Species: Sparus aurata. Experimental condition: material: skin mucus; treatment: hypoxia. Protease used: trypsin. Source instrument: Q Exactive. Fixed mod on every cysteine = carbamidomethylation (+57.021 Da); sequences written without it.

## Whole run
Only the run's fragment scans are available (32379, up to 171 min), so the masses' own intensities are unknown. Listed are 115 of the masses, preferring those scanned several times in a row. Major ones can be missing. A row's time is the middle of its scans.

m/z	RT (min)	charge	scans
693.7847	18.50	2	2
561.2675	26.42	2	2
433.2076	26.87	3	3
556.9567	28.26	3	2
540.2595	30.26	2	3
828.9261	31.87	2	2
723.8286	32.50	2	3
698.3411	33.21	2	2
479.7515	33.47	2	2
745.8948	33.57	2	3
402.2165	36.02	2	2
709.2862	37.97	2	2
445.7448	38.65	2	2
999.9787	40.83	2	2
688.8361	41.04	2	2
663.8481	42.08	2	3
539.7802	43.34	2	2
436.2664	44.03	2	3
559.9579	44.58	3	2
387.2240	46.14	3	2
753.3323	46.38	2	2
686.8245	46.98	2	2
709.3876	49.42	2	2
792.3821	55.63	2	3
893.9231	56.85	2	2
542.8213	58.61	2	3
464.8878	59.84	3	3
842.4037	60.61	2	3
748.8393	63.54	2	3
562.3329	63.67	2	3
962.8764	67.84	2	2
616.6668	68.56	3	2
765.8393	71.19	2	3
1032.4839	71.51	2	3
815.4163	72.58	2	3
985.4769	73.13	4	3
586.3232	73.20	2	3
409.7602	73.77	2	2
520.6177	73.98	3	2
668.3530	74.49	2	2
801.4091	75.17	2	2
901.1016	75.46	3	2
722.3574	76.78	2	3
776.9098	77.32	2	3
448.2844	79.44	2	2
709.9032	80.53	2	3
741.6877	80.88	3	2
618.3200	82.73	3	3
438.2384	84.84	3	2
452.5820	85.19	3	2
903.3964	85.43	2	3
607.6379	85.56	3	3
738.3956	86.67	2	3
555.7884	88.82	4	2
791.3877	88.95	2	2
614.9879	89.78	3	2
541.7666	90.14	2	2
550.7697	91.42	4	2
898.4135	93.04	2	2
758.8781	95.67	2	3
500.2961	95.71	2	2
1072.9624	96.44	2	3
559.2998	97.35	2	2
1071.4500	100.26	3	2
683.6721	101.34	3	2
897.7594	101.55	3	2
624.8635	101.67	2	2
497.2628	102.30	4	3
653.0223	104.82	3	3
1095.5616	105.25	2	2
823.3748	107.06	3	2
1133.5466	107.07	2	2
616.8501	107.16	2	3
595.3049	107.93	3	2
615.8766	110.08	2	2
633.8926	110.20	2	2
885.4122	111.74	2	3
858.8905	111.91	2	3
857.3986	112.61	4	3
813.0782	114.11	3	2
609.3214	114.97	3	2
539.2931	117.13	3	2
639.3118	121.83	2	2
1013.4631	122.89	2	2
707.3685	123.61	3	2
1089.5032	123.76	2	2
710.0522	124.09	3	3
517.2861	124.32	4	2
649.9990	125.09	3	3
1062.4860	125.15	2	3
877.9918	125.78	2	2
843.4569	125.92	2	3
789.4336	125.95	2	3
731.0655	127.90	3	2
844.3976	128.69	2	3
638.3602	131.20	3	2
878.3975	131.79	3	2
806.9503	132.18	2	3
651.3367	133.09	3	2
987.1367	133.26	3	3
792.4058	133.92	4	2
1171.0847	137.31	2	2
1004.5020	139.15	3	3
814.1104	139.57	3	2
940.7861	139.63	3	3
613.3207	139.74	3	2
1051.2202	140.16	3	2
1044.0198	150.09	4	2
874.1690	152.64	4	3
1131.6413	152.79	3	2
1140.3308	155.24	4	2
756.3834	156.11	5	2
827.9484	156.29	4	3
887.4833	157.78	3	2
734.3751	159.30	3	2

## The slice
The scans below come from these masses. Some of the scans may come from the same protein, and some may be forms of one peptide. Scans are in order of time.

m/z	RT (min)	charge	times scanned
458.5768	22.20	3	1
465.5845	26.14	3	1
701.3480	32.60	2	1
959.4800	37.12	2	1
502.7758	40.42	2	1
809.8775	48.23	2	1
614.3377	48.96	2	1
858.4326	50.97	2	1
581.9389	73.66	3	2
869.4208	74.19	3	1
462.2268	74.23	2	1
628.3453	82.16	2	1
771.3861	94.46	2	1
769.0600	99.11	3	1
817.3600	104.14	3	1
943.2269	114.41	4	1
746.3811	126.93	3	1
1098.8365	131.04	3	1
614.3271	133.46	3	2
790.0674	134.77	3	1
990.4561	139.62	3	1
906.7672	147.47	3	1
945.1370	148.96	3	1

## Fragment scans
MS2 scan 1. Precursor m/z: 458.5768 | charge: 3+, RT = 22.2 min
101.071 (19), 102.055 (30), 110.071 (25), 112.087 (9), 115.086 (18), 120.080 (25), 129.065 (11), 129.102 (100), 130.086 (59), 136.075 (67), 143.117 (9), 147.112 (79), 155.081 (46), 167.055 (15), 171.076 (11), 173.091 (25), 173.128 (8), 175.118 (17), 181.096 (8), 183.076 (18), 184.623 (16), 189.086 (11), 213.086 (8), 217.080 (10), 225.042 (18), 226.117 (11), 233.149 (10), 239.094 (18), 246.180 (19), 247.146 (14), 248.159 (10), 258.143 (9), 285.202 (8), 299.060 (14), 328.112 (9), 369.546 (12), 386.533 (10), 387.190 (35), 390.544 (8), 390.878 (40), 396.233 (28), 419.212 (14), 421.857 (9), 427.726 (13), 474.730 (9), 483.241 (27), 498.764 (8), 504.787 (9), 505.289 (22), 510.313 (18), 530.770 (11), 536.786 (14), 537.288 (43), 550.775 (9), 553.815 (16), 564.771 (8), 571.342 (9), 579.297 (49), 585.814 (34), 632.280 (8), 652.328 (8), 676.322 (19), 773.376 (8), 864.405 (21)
Best match: RKPQPDDQYVK
Match confidence: 99%
Runners-up: none close
Source protein: Glutathione S-transferase (GST3, M9P0A9)
Annotated peaks: 147.112 y_1, 246.180 y_2, 652.328 y_5, 864.405 y_7, 285.202 b_2, 510.313 b_4, 419.212 b_7++, 483.241 b_8++, 564.771 b_9++, 129.102 y_1-H2O, 130.086 y_1-NH3, 247.146 b_4-NH3++, 474.730 b_8-NH3++, 328.112 int(PDD), 101.071 immonium Q, 112.087 immonium R-NH3, 136.075 immonium Y

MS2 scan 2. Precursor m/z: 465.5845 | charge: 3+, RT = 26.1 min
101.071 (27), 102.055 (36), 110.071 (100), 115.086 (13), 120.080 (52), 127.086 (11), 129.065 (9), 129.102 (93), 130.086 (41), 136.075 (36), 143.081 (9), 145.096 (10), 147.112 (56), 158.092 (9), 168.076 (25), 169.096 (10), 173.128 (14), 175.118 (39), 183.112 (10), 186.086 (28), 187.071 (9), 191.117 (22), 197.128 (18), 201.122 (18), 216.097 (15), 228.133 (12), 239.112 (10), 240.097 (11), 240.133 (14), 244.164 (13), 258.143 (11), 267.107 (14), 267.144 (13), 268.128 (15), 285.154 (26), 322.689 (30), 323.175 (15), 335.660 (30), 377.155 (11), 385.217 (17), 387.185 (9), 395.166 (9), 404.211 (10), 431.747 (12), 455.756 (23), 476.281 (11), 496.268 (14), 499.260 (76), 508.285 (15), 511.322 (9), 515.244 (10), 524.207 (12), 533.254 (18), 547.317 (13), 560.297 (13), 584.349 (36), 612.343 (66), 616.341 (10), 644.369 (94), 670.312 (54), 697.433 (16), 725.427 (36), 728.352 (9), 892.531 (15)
Best match: RVENLIHEQEK
Match confidence: 99%
Runners-up: none close
Source protein: Phosphatidylinositol transfer protein beta isoform (LOC115582027, A0A671YA58)
Annotated peaks: 147.112 y_1, 404.211 y_3, 533.254 y_4, 670.312 y_5, 335.660 y_5++, 385.217 b_3, 499.260 b_4, 612.343 b_5, 725.427 b_6, 431.747 b_7++, 496.268 b_8++, 560.297 b_9++, 129.102 y_1-H2O, 130.086 y_1-NH3, 258.143 y_2-H2O, 387.185 y_3-NH3, 515.244 y_4-H2O, 120.080 b_2-NH3++, 584.349 a_5, 697.433 a_6, 228.133 int(NL), 239.112 int(HE-CO), 267.107 int(HE), 377.155 int(HEQ-H2O), 395.166 int(HEQ), 524.207 int(HEQE), 101.071 immonium Q, 102.055 immonium E, 110.071 immonium H

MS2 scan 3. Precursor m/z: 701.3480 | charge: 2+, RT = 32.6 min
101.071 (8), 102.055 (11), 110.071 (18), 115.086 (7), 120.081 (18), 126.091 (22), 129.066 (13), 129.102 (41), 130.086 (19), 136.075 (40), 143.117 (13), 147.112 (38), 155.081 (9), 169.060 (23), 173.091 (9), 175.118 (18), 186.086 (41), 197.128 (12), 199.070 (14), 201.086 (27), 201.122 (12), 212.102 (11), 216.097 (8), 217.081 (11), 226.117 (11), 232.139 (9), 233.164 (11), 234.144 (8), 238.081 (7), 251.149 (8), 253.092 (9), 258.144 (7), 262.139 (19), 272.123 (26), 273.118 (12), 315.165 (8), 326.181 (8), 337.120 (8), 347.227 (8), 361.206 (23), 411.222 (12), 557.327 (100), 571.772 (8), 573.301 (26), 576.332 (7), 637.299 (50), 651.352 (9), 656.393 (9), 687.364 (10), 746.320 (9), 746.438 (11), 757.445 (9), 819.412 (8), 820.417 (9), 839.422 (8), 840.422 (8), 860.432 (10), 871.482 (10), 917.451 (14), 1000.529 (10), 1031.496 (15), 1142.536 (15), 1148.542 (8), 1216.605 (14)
Best match: GQSEENTVPVVDK
Match confidence: 99%
Runners-up: none close
Source protein: Matrin-type domain-containing protein (LOC115589118, A0A671TNU1)
Annotated peaks: 147.112 y_1, 262.139 y_2, 361.206 y_3, 557.327 y_5, 656.393 y_6, 757.445 y_7, 871.482 y_8, 1000.529 y_9, 1216.605 y_11, 186.086 b_2, 273.118 b_3, 129.102 y_1-H2O, 130.086 y_1-NH3, 169.060 b_2-NH3, 315.165 int(NTV), 411.222 int(PVVD), 101.071 immonium Q, 102.055 immonium E

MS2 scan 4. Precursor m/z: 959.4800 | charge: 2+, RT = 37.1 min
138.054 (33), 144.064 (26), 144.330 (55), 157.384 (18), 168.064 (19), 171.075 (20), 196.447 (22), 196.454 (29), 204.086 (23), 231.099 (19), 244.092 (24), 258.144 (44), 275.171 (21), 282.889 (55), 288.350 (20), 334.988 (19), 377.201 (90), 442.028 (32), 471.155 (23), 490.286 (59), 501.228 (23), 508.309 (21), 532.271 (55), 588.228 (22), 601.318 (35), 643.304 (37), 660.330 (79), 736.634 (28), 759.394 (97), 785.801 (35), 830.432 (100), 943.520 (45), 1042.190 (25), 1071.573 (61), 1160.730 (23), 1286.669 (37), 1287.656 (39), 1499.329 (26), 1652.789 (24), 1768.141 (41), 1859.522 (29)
Best match: LSTSDQSQQLAVQEQQK
Match confidence: 99%
Runners-up: none close
Source protein: Protein strawberry notch homolog 1 (SBNO1, A0A671VHE1)
Annotated peaks: 275.171 y_2, 532.271 y_4, 660.330 y_5, 759.394 y_6, 830.432 y_7, 943.520 y_8, 1071.573 y_9, 1286.669 y_11, 258.144 y_2-NH3, 643.304 y_5-NH3

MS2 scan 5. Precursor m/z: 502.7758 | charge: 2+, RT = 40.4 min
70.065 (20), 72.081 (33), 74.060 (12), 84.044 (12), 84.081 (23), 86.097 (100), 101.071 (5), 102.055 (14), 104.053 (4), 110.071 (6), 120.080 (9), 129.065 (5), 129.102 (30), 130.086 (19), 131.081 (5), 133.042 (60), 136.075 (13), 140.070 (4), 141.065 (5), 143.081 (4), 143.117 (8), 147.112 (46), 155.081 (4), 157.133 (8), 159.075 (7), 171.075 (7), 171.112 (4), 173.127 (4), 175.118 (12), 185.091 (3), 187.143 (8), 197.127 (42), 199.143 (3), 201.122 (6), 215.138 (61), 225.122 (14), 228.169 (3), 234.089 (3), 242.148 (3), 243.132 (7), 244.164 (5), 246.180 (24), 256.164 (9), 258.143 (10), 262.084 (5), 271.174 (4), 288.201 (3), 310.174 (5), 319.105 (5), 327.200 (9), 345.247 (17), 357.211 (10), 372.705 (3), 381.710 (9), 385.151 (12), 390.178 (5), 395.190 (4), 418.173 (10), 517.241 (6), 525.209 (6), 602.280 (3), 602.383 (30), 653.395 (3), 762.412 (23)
Best match: ELCTGVVVK
Match confidence: 99%
Runners-up: none close
Source protein: a variant or close relative of Amine oxidase (LOC115589981, A0A671U7Z9)
Annotated peaks: 147.112 y_1, 246.180 y_2, 345.247 y_3, 602.383 y_6, 762.412 y_7, 381.710 y_7++, 243.132 b_2, 129.102 y_1-H2O, 130.086 y_1-NH3, 228.169 y_2-H2O, 372.705 y_7-H2O++, 225.122 b_2-H2O, 385.151 b_3-H2O, 102.055 a_1, 215.138 a_2, 131.081 int(TG-CO), 141.065 int(TG-H2O), 159.075 int(TG), 199.143 int(VV), 234.089 int(CT-CO), 256.164 int(GVV), 258.143 int(TGV), 262.084 int(CT), 319.105 int(CTG), 357.211 int(TGVV), 418.173 int(CTGV), 72.081 immonium V, 74.060 immonium T, 84.044 immonium E-H2O, 84.081 immonium K-NH3, 86.097 immonium L/I, 133.042 immonium C(cam)

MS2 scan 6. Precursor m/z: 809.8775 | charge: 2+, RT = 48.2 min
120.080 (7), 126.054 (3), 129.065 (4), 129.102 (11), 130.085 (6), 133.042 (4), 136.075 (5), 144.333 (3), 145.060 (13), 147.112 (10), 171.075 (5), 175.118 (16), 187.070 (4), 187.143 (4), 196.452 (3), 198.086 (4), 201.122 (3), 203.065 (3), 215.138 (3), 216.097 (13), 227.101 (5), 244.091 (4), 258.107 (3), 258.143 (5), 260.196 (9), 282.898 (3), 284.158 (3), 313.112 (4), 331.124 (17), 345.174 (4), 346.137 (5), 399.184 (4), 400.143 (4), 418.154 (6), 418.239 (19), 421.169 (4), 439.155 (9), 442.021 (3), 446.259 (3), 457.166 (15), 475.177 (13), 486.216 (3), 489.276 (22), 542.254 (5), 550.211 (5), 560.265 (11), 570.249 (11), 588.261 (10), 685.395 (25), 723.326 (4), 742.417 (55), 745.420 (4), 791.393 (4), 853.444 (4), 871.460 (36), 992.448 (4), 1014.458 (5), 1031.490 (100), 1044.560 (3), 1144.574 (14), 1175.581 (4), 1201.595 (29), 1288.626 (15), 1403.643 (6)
Best match: SGADSGICEGPVAGSVR
Match confidence: 99%
Runners-up: none close
Source protein: STE20-related kinase adapter protein alpha (STRADA, A0A671YD64)
Annotated peaks: 175.118 y_1, 418.239 y_4, 489.276 y_5, 685.395 y_7, 742.417 y_8, 871.460 y_9, 1031.490 y_10, 1144.574 y_11, 1201.595 y_12, 1288.626 y_13, 1403.643 y_14, 145.060 b_2, 216.097 b_3, 331.124 b_4, 418.154 b_5, 475.177 b_6, 588.261 b_7, 853.444 y_9-H2O, 1014.458 y_10-NH3, 198.086 b_3-H2O, 313.112 b_4-H2O, 400.143 b_5-H2O, 457.166 b_6-H2O, 570.249 b_7-H2O, 560.265 a_7, 129.065 int(GA), 187.070 int(AD), 203.065 int(DS), 244.091 int(GAD), 258.143 int(SGI), 133.042 immonium C(cam)

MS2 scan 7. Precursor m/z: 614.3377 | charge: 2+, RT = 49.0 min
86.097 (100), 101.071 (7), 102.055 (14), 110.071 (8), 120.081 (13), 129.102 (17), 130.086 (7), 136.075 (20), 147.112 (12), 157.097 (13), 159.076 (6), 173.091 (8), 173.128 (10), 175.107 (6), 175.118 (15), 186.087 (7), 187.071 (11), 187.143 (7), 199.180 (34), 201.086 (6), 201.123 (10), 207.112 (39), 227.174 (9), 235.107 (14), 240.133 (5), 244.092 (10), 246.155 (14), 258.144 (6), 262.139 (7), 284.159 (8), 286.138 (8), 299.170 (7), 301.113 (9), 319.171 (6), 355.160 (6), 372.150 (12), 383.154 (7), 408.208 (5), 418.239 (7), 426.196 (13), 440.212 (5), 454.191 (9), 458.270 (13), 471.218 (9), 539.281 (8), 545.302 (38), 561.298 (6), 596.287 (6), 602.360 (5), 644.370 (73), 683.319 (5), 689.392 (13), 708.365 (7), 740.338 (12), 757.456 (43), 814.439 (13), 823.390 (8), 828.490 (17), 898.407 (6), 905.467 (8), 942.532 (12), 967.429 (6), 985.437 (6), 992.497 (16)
Best match: VGENAIVSPVSR
Match confidence: 99%
Runners-up: none close
Source protein: BAR/IMD domain-containing adapter protein 2-like 1 (BAIAP2L1, A0A671W163)
Annotated peaks: 175.118 y_1, 458.270 y_4, 545.302 y_5, 644.370 y_6, 757.456 y_7, 828.490 y_8, 942.532 y_9, 157.097 b_2, 286.138 b_3, 471.218 b_5, 383.154 b_4-NH3, 454.191 b_5-NH3, 129.102 a_2, 258.144 a_3, 159.076 int(GE-CO), 186.087 int(NA), 187.071 int(GE), 244.092 int(EN), 284.159 int(VSP), 299.170 int(NAI), 301.113 int(GEN), 372.150 int(GENA), 86.097 immonium L/I, 102.055 immonium E
Likely interfering peptide: LLDGEGSLASGTGSSTSSSK/3 at m/z 614.30, with 147.112 y_1, 227.174 b_2, 408.208 y_4, 596.287 y_6, 683.319 y_7, 740.338 y_8, 898.407 y_10, 985.437 y_11

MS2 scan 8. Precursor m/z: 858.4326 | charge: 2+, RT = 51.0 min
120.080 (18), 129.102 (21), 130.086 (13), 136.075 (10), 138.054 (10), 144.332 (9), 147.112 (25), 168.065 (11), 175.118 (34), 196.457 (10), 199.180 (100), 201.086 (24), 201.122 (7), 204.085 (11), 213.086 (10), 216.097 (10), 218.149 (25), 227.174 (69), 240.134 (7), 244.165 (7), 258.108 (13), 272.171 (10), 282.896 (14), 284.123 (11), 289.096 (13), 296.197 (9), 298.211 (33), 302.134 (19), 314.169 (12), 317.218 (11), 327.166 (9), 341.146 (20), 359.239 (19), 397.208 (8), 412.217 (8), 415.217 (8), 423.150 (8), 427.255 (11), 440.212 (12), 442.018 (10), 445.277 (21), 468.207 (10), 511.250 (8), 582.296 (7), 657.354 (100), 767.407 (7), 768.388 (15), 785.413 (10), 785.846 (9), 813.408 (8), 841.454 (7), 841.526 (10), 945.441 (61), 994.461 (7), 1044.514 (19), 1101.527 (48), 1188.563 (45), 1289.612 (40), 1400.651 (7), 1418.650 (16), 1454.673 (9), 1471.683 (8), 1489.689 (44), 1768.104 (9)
Best match: LIAETSGVCQPDQVAK
Match confidence: 99%
Runners-up: none close
Source protein: 3-dehydrosphinganine reductase (KDSR, A0A671YY09)
Annotated peaks: 147.112 y_1, 218.149 y_2, 317.218 y_3, 445.277 y_4, 657.354 y_6, 785.413 y_7, 945.441 y_8, 1044.514 y_9, 1101.527 y_10, 1188.563 y_11, 1289.612 y_12, 1418.650 y_13, 1489.689 y_14, 227.174 b_2, 298.211 b_3, 427.255 b_4, 129.102 y_1-H2O, 130.086 y_1-NH3, 201.122 y_2-NH3, 767.407 y_7-H2O, 768.388 y_7-NH3, 1400.651 y_13-H2O, 1471.683 y_14-H2O, 199.180 a_2, 201.086 int(AE), 213.086 int(PD), 284.123 int(AET-H2O), 289.096 int(CQ), 302.134 int(AET), 314.169 int(IAE), 341.146 int(QPD), 415.217 int(IAET), 440.212 int(PDQV), 511.250 int(PDQVA)

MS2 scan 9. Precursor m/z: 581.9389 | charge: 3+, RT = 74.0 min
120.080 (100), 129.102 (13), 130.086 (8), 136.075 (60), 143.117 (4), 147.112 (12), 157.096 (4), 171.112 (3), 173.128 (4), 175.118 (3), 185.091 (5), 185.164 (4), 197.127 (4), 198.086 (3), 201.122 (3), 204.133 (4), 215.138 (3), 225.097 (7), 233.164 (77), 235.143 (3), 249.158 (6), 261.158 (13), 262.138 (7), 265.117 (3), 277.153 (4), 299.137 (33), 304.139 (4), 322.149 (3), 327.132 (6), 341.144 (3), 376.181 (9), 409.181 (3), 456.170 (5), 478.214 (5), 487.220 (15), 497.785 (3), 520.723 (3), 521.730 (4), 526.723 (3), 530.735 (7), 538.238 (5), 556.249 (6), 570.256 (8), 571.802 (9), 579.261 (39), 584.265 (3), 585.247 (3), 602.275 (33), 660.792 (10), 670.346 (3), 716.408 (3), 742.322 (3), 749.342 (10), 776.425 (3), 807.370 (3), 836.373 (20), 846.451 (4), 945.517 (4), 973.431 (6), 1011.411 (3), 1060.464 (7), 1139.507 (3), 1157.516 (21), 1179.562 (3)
Best match: FIYYPSHSFPENDK
Match confidence: 99%
Runners-up: none close
Source protein: Amine oxidase (LOC115589981, A0A671U7Z9)
Annotated peaks: 147.112 y_1, 262.138 y_2, 376.181 y_3, 602.275 y_5, 749.342 y_6, 836.373 y_7, 973.431 y_8, 487.220 y_8++, 1060.464 y_9, 530.735 y_9++, 1157.516 y_10, 579.261 y_10++, 660.792 y_11++, 742.322 y_12++, 261.158 b_2, 129.102 y_1-H2O, 130.086 y_1-NH3, 584.265 y_5-H2O, 585.247 y_5-NH3, 478.214 y_8-H2O++, 521.730 y_9-H2O++, 1139.507 y_10-H2O, 570.256 y_10-H2O++, 233.164 a_2, 157.096 int(PS-CO), 185.091 int(PS), 225.097 int(SH), 249.158 int(IY-CO), 277.153 int(IY), 299.137 int(YY-CO), 304.139 int(PSH-H2O), 322.149 int(PSH), 327.132 int(YY), 341.144 int(PEN), 409.181 int(PSHS), 456.170 int(PEND), 556.249 int(PSHSF), 120.080 immonium F, 136.075 immonium Y

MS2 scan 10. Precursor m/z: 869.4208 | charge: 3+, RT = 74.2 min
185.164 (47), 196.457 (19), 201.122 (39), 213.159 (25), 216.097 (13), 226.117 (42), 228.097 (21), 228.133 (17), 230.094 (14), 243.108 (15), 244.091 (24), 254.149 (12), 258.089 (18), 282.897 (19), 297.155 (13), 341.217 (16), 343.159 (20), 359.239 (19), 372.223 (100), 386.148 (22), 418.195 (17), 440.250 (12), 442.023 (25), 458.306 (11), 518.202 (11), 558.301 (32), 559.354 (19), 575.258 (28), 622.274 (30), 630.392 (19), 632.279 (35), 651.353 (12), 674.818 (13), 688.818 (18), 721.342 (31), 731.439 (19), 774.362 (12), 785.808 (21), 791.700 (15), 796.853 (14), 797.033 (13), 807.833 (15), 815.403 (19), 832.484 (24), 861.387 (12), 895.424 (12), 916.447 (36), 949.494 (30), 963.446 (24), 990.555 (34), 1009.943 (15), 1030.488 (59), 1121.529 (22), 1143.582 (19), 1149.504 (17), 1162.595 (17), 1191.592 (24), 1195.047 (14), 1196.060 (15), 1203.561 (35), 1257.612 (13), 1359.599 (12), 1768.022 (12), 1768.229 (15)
Best match: SLPCQVHVNQGENLNTEQWPQK
Match confidence: 90%
Runners-up: none close
Source protein: Mediator of RNA polymerase II transcription subunit 25 (MED25, A0A671YEP6)
Annotated peaks: 372.223 y_3, 558.301 y_4, 815.403 y_6, 916.447 y_7, 1030.488 y_8, 1143.582 y_9, 1257.612 y_10, 1203.561 y_20++, 201.122 b_2, 1195.047 y_20-NH3++, 386.148 int(PCQ), 622.274 int(PCQVH), 721.342 int(PCQVHV)

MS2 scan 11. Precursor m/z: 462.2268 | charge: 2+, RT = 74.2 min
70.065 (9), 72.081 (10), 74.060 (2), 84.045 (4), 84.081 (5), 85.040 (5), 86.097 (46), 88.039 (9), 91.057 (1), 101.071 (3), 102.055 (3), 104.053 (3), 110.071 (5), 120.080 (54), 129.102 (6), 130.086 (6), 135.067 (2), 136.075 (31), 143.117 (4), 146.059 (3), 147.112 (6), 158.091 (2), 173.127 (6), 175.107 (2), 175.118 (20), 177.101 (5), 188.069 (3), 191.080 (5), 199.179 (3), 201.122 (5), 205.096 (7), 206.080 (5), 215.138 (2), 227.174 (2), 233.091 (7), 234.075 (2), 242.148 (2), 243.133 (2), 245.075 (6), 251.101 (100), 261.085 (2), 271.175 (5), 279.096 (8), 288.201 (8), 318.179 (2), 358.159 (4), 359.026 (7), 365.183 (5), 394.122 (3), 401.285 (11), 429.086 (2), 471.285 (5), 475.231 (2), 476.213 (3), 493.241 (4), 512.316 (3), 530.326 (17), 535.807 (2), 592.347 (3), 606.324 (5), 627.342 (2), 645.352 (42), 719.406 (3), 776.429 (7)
Best match: DYDELLR
Match confidence: 99%
Runners-up: none close
Source protein: Amine oxidase (LOC115589981, A0A671U7Z9)
Annotated peaks: 175.118 y_1, 288.201 y_2, 401.285 y_3, 530.326 y_4, 645.352 y_5, 279.096 b_2, 394.122 b_3, 158.091 y_1-NH3, 271.175 y_2-NH3, 512.316 y_4-H2O, 627.342 y_5-H2O, 261.085 b_2-H2O, 88.039 a_1, 251.101 a_2, 199.179 int(LL-CO), 215.138 int(EL-CO), 227.174 int(LL), 243.133 int(EL), 245.075 int(DE), 358.159 int(DEL), 84.045 immonium E-H2O, 86.097 immonium L/I, 102.055 immonium E, 136.075 immonium Y
Likely interfering peptide: FGLIQSMK/2 at m/z 462.25, with 147.112 y_1, 205.096 b_2, 318.179 b_3, 365.183 y_3, 493.241 y_4, 606.324 y_5, 719.406 y_6, 776.429 y_7

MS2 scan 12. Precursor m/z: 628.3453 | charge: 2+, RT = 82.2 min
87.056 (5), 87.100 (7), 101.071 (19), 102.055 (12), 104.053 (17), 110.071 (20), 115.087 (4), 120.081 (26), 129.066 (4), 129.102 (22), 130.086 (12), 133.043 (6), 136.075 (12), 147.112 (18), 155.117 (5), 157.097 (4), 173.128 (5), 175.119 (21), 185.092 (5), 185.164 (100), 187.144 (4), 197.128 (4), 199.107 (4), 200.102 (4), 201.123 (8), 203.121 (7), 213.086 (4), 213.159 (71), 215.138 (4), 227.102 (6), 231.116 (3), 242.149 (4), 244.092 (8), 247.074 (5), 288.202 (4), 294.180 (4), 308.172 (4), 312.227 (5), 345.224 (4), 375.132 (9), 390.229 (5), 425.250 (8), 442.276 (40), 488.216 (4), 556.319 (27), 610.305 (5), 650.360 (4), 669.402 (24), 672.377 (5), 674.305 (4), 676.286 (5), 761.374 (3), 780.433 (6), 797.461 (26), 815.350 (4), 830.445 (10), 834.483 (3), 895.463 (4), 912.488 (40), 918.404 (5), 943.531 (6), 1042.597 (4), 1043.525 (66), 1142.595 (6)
Best match: IVMDQLNPGLR
Match confidence: 99%
Runners-up: none close
Source protein: BAR/IMD domain-containing adapter protein 2-like 1 (BAIAP2L1, A0A671W163)
Annotated peaks: 175.119 y_1, 288.202 y_2, 345.224 y_3, 442.276 y_4, 556.319 y_5, 669.402 y_6, 797.461 y_7, 912.488 y_8, 1043.525 y_9, 1142.595 y_10, 213.159 b_2, 425.250 y_4-NH3, 780.433 y_7-NH3, 895.463 y_8-NH3, 185.164 a_2, 203.121 int(VM-CO), 231.116 int(VM), 242.149 int(QL), 244.092 int(DQ), 247.074 int(MD), 375.132 int(MDQ), 488.216 int(MDQL), 87.056 immonium N, 101.071 immonium Q, 104.053 immonium M

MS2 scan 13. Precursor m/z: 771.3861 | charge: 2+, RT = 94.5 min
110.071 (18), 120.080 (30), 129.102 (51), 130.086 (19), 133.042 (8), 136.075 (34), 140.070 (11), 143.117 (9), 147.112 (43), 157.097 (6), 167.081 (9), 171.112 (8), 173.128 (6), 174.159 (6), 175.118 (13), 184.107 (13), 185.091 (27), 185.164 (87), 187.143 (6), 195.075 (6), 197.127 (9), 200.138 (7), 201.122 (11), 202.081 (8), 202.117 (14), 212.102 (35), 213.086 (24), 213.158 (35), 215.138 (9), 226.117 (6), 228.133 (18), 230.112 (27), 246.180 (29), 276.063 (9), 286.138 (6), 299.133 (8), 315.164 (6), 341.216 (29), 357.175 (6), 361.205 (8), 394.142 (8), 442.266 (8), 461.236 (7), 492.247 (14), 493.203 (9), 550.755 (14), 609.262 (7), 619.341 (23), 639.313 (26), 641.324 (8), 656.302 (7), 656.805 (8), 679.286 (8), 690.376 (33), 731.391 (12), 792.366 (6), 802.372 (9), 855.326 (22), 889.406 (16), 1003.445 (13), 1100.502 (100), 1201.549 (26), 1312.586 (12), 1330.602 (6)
Best match: LVQTPNSYFMDVK
Match confidence: 99%
Runners-up: none close
Source protein: 40S ribosomal protein S27 (rps27l, A0A671UH21)
Annotated peaks: 147.112 y_1, 246.180 y_2, 361.205 y_3, 492.247 y_4, 639.313 y_5, 802.372 y_6, 889.406 y_7, 1003.445 y_8, 1100.502 y_9, 550.755 y_9++, 1201.549 y_10, 213.158 b_2, 341.216 b_3, 442.266 b_4, 129.102 y_1-H2O, 130.086 y_1-NH3, 1312.586 y_11-NH3, 656.302 y_11-H2O++, 185.164 a_2, 184.107 int(PN-CO), 200.138 int(VQ-CO), 202.081 int(NS), 202.117 int(QT-CO), 212.102 int(PN), 228.133 int(VQ), 230.112 int(QT), 299.133 int(PNS), 394.142 int(FMD), 609.262 int(PNSYF), 120.080 immonium F, 136.075 immonium Y, 656.805 y_11-H2O++ M+1

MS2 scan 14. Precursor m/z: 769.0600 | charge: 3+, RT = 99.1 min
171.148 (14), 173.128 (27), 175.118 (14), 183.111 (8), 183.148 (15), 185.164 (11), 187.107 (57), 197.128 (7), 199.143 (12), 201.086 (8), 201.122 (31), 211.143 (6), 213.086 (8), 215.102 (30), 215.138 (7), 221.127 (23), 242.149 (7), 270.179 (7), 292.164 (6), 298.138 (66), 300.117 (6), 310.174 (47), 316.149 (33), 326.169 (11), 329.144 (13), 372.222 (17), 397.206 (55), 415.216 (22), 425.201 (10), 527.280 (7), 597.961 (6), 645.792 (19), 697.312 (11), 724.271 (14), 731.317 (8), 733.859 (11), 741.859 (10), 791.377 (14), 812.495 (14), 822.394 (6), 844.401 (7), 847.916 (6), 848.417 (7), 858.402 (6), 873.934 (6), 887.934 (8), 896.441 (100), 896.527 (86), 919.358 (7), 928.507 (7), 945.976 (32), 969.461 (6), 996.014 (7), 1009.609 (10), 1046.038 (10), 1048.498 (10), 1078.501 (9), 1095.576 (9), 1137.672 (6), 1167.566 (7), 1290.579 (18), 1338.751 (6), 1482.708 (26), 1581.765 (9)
Best match: DVTVVPIDIADRSQVSNADYK
Match confidence: 99%
Runners-up: none close
Source protein: Phosphatidylinositol transfer protein beta isoform (LOC115582027, A0A671YA58)
Annotated peaks: 310.174 y_2, 425.201 y_3, 697.312 y_6, 1167.566 y_10, 733.859 y_13++, 791.377 y_14++, 847.916 y_15++, 896.441 y_16++, 945.976 y_17++, 1046.038 y_19++, 1095.576 y_20++, 215.102 b_2, 316.149 b_3, 415.216 b_4, 292.164 y_2-H2O, 887.934 y_16-NH3++, 298.138 b_3-H2O, 397.206 b_4-H2O, 187.107 a_2, 173.128 int(VT-CO), 183.111 int(VT-H2O), 183.148 int(PI-CO), 197.128 int(VP), 201.122 int(VT), 211.143 int(PI), 326.169 int(PID), 848.417 y_15++ M+1
Likely interfering peptide: VVAEQIPQLVQGVR/2 at m/z 768.45, with 175.118 y_1, 199.143 b_2, 270.179 b_3, 527.280 b_5, 896.527 y_8, 1009.609 y_9, 1137.672 y_10

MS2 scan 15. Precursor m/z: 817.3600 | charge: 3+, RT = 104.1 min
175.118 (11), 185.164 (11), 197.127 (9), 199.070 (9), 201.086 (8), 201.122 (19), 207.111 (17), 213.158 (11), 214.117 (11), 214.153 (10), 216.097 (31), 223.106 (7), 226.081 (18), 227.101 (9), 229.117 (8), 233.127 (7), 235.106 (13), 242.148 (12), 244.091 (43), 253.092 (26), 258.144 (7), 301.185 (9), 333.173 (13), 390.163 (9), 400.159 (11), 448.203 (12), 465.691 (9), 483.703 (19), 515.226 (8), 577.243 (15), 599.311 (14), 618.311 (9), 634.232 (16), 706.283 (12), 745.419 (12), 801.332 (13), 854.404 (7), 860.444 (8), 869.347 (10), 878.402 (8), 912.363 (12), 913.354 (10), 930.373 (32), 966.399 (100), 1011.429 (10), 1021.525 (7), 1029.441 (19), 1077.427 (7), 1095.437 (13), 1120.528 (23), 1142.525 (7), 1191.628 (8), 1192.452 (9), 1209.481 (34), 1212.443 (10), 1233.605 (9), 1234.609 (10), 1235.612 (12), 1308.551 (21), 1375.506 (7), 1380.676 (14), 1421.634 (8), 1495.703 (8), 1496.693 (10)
Best match: DQTGGGEGVEVLVNEPYEEDGEK
Match confidence: 80%
Runners-up: NETGGGDGIEVLVNEPYEEDGEK (10%)
More than one sequence is compatible with the scan.
Source protein: Phosphatidylinositol transfer protein alpha isoform (PITPNA, A0A671Y4W1), if the peptide is right
Annotated peaks under the best match: 333.173 y_3, 448.203 y_4, 577.243 y_5, 706.283 y_6, 869.347 y_7, 966.399 y_8, 483.703 y_8++, 1095.437 y_9, 1209.481 y_10, 1308.551 y_11, 1421.634 y_12, 244.091 b_2, 801.332 b_9, 930.373 b_10, 1029.441 b_11, 1142.525 b_12, 258.144 y_2-H2O, 1077.427 y_9-H2O, 1192.452 y_10-NH3, 226.081 b_2-H2O, 912.363 b_10-H2O, 913.354 b_10-NH3, 1011.429 b_11-H2O, 216.097 a_2, 185.164 int(VL-CO), 201.122 int(VE-CO), 213.158 int(VL), 214.117 int(VN), 227.101 int(EP), 229.117 int(VE), 390.163 int(EPY), 634.232 int(PYEED)

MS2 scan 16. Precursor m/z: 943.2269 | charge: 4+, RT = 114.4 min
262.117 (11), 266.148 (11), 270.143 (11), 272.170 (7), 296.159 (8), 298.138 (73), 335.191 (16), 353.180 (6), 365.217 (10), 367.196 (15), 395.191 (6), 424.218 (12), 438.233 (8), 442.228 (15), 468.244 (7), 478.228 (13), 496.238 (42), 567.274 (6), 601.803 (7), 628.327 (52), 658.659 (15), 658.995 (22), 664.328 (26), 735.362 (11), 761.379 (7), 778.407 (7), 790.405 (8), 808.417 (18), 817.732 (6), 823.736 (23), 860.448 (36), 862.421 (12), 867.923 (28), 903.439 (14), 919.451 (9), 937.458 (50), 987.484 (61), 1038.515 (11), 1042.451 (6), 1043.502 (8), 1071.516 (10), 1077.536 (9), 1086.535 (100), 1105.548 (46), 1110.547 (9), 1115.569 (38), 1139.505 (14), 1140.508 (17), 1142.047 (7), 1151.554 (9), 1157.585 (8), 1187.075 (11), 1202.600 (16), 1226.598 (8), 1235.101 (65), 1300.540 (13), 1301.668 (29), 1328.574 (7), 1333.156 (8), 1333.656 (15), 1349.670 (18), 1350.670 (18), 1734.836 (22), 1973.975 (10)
Best match: SPVSAPPTAEPAPVPAEPTPAAPEENRPFSWASVTSK
Match confidence: 90%
Runners-up: none close
Source protein: GTPase activating protein (SH3 domain) binding protein 1 (G3BP1, A0A671US19)
Annotated peaks: 335.191 y_3, 778.407 y_7, 1734.836 y_15, 867.923 y_15++, 903.439 y_16++, 1973.975 y_18, 987.484 y_18++, 658.659 y_18+++, 1086.535 y_20++, 1235.101 y_23++, 823.736 y_23+++, 1333.156 y_25++, 442.228 b_5, 808.417 b_9, 937.458 b_10, 1105.548 b_12, 1202.600 b_13, 1301.668 b_14, 761.379 y_7-NH3, 1077.536 y_20-H2O++, 1142.047 y_21-H2O++, 1226.598 y_23-NH3++, 266.148 b_3-H2O, 353.180 b_4-H2O, 424.218 b_5-H2O, 790.405 b_9-H2O, 919.451 b_10-H2O, 270.143 int(PTA), 296.159 int(PPT), 298.138 int(AEP), 365.217 int(PAPV), 367.196 int(APPT), 395.191 int(EPAP), 438.233 int(PTPAA), 496.238 int(PPTAE), 567.274 int(PTAEPA), 658.995 y_18+++ M+1, 1333.656 y_25++ M+1

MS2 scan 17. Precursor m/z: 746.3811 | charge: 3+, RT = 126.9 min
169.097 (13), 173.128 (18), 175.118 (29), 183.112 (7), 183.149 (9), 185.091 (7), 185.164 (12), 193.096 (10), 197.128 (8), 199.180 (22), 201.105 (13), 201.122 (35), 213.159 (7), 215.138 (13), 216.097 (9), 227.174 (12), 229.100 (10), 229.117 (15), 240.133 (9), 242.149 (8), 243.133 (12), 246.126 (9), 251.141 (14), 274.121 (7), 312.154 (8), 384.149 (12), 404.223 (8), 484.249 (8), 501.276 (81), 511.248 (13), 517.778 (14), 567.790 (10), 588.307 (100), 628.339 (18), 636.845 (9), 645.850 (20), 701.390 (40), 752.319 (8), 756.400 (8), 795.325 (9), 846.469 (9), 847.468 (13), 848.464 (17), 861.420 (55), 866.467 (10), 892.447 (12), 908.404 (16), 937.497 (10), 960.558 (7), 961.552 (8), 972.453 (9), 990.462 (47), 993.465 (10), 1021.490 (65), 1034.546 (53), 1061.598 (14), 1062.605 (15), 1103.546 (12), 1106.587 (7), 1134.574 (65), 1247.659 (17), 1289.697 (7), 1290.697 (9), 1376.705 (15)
Best match: IIGVHQEDELLECLSPAASR
Match confidence: 99%
Runners-up: none close
Source protein: Ubiquitin carboxyl-terminal hydrolase 7 (USP7, A0A671XK44)
Annotated peaks: 175.118 y_1, 404.223 y_4, 501.276 y_5, 251.141 y_5++, 588.307 y_6, 701.390 y_7, 861.420 y_8, 990.462 y_9, 1103.546 y_10, 227.174 b_2, 892.447 b_8, 1021.490 b_9, 511.248 b_9++, 1134.574 b_10, 567.790 b_10++, 1247.659 b_11, 1376.705 b_12, 484.249 y_5-NH3, 972.453 y_9-H2O, 199.180 a_2, 169.097 int(PA), 173.128 int(LS-CO), 183.112 int(LS-H2O), 185.091 int(SP), 201.122 int(LS), 215.138 int(EL-CO), 240.133 int(PAA), 243.133 int(EL), 246.126 int(CL-CO), 274.121 int(CL)

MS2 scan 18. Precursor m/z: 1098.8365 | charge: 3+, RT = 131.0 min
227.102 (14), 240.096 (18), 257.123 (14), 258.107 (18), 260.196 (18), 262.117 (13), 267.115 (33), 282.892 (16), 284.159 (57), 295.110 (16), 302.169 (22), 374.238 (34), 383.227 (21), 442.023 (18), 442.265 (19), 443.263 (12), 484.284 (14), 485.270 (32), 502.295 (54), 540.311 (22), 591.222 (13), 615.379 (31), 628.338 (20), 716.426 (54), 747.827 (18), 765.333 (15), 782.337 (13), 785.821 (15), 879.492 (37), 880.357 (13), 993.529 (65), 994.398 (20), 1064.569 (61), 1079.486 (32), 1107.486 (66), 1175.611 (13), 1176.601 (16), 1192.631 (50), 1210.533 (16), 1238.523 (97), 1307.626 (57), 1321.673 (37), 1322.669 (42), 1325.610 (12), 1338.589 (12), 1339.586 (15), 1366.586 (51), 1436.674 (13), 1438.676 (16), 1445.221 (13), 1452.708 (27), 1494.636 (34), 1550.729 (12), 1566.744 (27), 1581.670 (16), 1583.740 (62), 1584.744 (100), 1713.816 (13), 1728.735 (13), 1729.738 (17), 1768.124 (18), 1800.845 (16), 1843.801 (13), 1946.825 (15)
Best match: MYEGQRDNLMQQSFNMEQANYTIQNLK
Match confidence: 99%
Runners-up: none close
Source protein: Charged multivesicular body protein 5 (CHMP5, A0A671TTD7)
Annotated peaks: 260.196 y_2, 374.238 y_3, 502.295 y_4, 615.379 y_5, 716.426 y_6, 879.492 y_7, 993.529 y_8, 1064.569 y_9, 1192.631 y_10, 1321.673 y_11, 1452.708 y_12, 1566.744 y_13, 1713.816 y_14, 1800.845 y_15, 295.110 b_2, 765.333 b_6, 880.357 b_7, 994.398 b_8, 1107.486 b_9, 1238.523 b_10, 1366.586 b_11, 1494.636 b_12, 747.827 b_12++, 1581.670 b_13, 1728.735 b_14, 484.284 y_4-H2O, 485.270 y_4-NH3, 591.222 b_5-H2O, 782.337 b_13-H2O++, 267.115 a_2, 1079.486 a_9, 1210.533 a_10, 1338.589 a_11, 240.096 int(EQ-H2O), 257.123 int(QQ), 258.107 int(EQ), 262.117 int(FN), 1322.669 y_11 M+1, 1339.586 a_11 M+1, 1729.738 b_14 M+1

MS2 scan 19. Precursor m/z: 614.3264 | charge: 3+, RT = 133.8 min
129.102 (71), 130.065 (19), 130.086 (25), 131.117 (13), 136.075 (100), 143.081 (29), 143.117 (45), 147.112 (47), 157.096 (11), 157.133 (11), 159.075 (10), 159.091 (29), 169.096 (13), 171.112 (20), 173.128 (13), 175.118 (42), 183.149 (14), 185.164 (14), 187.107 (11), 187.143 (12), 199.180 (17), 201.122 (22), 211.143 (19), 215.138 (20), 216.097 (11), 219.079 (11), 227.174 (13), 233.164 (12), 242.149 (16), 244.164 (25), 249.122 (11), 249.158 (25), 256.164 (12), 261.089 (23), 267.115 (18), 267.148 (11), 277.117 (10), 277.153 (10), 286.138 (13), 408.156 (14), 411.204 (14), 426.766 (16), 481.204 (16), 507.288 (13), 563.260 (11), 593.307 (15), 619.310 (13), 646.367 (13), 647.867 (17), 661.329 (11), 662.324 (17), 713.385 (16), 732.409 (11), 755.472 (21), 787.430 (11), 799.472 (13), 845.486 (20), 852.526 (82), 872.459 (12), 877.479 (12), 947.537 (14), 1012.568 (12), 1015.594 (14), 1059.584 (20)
Best match: AALYMEFYPPLRIEK
Match confidence: 99%
Runners-up: none close
Source protein: Amine oxidase (LOC115589981, A0A671U7Z9)
Annotated peaks: 147.112 y_1, 755.472 y_6, 852.526 y_7, 426.766 y_7++, 1015.594 y_8, 143.081 b_2, 256.164 b_3, 129.102 y_1-H2O, 130.086 y_1-NH3, 408.156 int(MEF), 136.075 immonium Y

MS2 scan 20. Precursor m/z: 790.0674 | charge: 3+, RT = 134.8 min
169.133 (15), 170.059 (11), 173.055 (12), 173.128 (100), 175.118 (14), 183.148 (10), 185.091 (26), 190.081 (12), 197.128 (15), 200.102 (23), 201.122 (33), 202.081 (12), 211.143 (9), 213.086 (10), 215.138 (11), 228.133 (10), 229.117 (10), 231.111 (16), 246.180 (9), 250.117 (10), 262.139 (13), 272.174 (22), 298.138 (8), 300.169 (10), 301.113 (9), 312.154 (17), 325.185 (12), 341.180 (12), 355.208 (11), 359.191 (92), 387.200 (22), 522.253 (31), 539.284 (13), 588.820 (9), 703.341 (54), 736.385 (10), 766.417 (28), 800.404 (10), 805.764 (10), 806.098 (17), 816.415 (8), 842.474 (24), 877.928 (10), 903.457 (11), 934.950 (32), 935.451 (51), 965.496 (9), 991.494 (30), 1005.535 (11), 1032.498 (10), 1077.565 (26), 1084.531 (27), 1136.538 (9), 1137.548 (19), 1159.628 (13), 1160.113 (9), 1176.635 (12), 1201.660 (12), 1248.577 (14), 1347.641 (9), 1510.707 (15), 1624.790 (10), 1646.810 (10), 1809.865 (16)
Best match: SIWLNSQFREEEITLYPDK
Match confidence: 90%
Runners-up: none close
Source protein: Ubiquitin carboxyl-terminal hydrolase 7 (USP7, A0A671XK44)
Annotated peaks: 262.139 y_2, 359.191 y_3, 522.253 y_4, 736.385 y_6, 877.928 y_14++, 934.950 y_15++, 991.494 y_16++, 1084.531 y_17++, 201.122 b_2, 387.200 b_3, 341.180 y_3-H2O, 173.128 a_2, 935.451 y_15++ M+1

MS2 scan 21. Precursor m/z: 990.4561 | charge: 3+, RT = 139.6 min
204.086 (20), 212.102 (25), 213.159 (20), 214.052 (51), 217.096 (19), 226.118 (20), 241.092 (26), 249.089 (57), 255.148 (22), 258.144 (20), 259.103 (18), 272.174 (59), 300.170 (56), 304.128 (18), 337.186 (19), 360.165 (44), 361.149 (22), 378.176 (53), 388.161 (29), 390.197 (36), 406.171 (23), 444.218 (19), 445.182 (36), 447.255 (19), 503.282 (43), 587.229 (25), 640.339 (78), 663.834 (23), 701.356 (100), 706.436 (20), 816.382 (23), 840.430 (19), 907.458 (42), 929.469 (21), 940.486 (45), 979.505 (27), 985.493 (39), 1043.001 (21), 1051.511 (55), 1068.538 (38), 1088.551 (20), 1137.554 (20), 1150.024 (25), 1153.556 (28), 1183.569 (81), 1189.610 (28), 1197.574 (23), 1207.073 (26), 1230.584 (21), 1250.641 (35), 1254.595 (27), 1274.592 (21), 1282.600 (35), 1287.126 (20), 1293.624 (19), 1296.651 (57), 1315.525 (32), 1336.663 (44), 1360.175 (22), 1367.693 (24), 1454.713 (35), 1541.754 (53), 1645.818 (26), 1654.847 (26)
Best match: no reliable match

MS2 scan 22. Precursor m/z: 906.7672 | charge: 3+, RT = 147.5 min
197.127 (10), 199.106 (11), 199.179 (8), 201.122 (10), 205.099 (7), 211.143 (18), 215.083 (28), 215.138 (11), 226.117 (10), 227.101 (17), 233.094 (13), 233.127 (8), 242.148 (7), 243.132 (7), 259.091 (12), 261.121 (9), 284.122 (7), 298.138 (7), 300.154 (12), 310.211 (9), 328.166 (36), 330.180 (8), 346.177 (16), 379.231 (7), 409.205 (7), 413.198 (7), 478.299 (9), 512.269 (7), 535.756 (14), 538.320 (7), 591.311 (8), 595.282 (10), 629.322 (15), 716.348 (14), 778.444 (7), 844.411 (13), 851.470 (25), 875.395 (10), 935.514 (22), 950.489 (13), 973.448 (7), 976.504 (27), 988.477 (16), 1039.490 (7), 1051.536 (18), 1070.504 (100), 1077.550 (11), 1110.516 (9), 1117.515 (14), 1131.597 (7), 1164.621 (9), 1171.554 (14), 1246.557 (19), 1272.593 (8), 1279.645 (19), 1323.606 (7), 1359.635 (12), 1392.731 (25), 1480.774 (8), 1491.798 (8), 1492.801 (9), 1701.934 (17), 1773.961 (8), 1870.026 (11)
Best match: VPDTVMTMIEELSTTPEQSPEVER
Match confidence: 99%
Runners-up: none close
Source protein: BAR/IMD domain-containing adapter protein 2-like 1 (BAIAP2L1, A0A671W163)
Annotated peaks: 629.322 y_5, 716.348 y_6, 844.411 y_7, 973.448 y_8, 1070.504 y_9, 535.756 y_9++, 1171.554 y_10, 1272.593 y_11, 197.127 b_2, 413.198 b_4, 512.269 b_5, 875.395 b_8, 988.477 b_9, 1117.515 b_10, 1246.557 b_11, 1359.635 b_12, 300.154 int(TTP), 328.166 int(TMI-H2O), 346.177 int(TMI)

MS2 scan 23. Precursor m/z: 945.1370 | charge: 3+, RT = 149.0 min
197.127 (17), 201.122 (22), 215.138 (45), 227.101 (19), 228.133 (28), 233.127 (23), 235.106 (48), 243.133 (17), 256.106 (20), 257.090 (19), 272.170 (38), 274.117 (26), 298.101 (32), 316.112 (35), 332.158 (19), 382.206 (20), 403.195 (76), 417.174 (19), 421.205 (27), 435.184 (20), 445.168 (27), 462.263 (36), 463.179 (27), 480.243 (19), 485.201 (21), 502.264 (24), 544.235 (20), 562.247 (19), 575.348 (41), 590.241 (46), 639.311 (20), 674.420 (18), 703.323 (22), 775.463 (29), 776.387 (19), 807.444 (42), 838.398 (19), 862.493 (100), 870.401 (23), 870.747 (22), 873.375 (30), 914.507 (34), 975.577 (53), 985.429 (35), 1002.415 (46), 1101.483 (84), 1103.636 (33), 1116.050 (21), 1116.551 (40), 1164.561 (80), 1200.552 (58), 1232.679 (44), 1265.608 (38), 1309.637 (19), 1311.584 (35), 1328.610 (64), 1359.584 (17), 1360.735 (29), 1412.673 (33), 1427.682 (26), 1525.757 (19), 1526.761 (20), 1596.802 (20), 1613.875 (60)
Best match: WSLDPYSLGAFALFTPYQHLEYSK
Match confidence: 90%
Runners-up: none close
Source protein: Amine oxidase (LOC115589981, A0A671U7Z9)
Annotated peaks: 776.387 y_6, 1164.561 y_9, 1265.608 y_10, 1412.673 y_11, 1525.757 y_12, 1596.802 y_13, 274.117 b_2, 256.106 b_2-H2O, 1526.761 y_12 M+1

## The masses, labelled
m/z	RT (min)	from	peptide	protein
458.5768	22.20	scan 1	RKPQPDDQYVK	GST3
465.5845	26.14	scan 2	RVENLIHEQEK	Phosphatidylinositol transfer protein beta isoform (A0A671YA58)
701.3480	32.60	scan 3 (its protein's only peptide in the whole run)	GQSEENTVPVVDK	Matrin-type domain-containing protein (A0A671TNU1) (rests on one peptide)
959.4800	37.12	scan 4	LSTSDQSQQLAVQEQQK	SBNO1
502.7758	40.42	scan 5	ELCTGVVVK	a variant or close relative of Amine oxidase (A0A671U7Z9)
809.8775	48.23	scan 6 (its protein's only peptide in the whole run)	SGADSGICEGPVAGSVR	STRADA (rests on one peptide)
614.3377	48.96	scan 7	VGENAIVSPVSR	BAIAP2L1
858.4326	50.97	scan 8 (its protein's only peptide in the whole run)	LIAETSGVCQPDQVAK	KDSR (rests on one peptide)
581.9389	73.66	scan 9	FIYYPSHSFPENDK	Amine oxidase (A0A671U7Z9)
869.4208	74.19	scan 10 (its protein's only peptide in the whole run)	SLPCQVHVNQGENLNTEQWPQK	MED25 (rests on one peptide)
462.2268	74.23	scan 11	DYDELLR	Amine oxidase (A0A671U7Z9)
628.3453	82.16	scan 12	IVMDQLNPGLR	BAIAP2L1
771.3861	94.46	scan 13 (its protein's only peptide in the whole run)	LVQTPNSYFMDVK	rps27l (rests on one peptide)
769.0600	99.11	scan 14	DVTVVPIDIADRSQVSNADYK	Phosphatidylinositol transfer protein beta isoform (A0A671YA58)
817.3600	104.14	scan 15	DQTGGGEGVEVLVNEPYEEDGEK (uncertain)	PITPNA, if the peptide is right
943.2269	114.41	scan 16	SPVSAPPTAEPAPVPAEPTPAAPEENRPFSWASVTSK	G3BP1
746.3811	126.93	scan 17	IIGVHQEDELLECLSPAASR	USP7
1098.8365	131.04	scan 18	MYEGQRDNLMQQSFNMEQANYTIQNLK	CHMP5
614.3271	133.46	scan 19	AALYMEFYPPLRIEK	Amine oxidase (A0A671U7Z9)
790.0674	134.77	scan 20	SIWLNSQFREEEITLYPDK	USP7
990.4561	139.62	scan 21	no label	-
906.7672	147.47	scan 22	VPDTVMTMIEELSTTPEQSPEVER	BAIAP2L1
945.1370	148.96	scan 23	WSLDPYSLGAFALFTPYQHLEYSK	Amine oxidase (A0A671U7Z9)

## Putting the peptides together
- Scans 2 and 14: 2 peptides of Phosphatidylinositol transfer protein beta isoform (LOC115582027, A0A671YA58). These scans cover residues 135-155 and 206-216 of its 269 residues.
- Scans 5, 9, 11, 19 and 23: 5 peptides of Amine oxidase (LOC115589981, A0A671U7Z9) or of its close relatives.
- Scans 7, 12 and 22: 3 peptides of BAR/IMD domain-containing adapter protein 2-like 1 (BAIAP2L1, A0A671W163). These scans cover residues 18-28, 58-69 and 234-257 of its 476 residues.
- Scans 17 and 20: 2 peptides of Ubiquitin carboxyl-terminal hydrolase 7 (USP7, A0A671XK44). These scans cover residues 907-925 and 960-979 of its 1113 residues.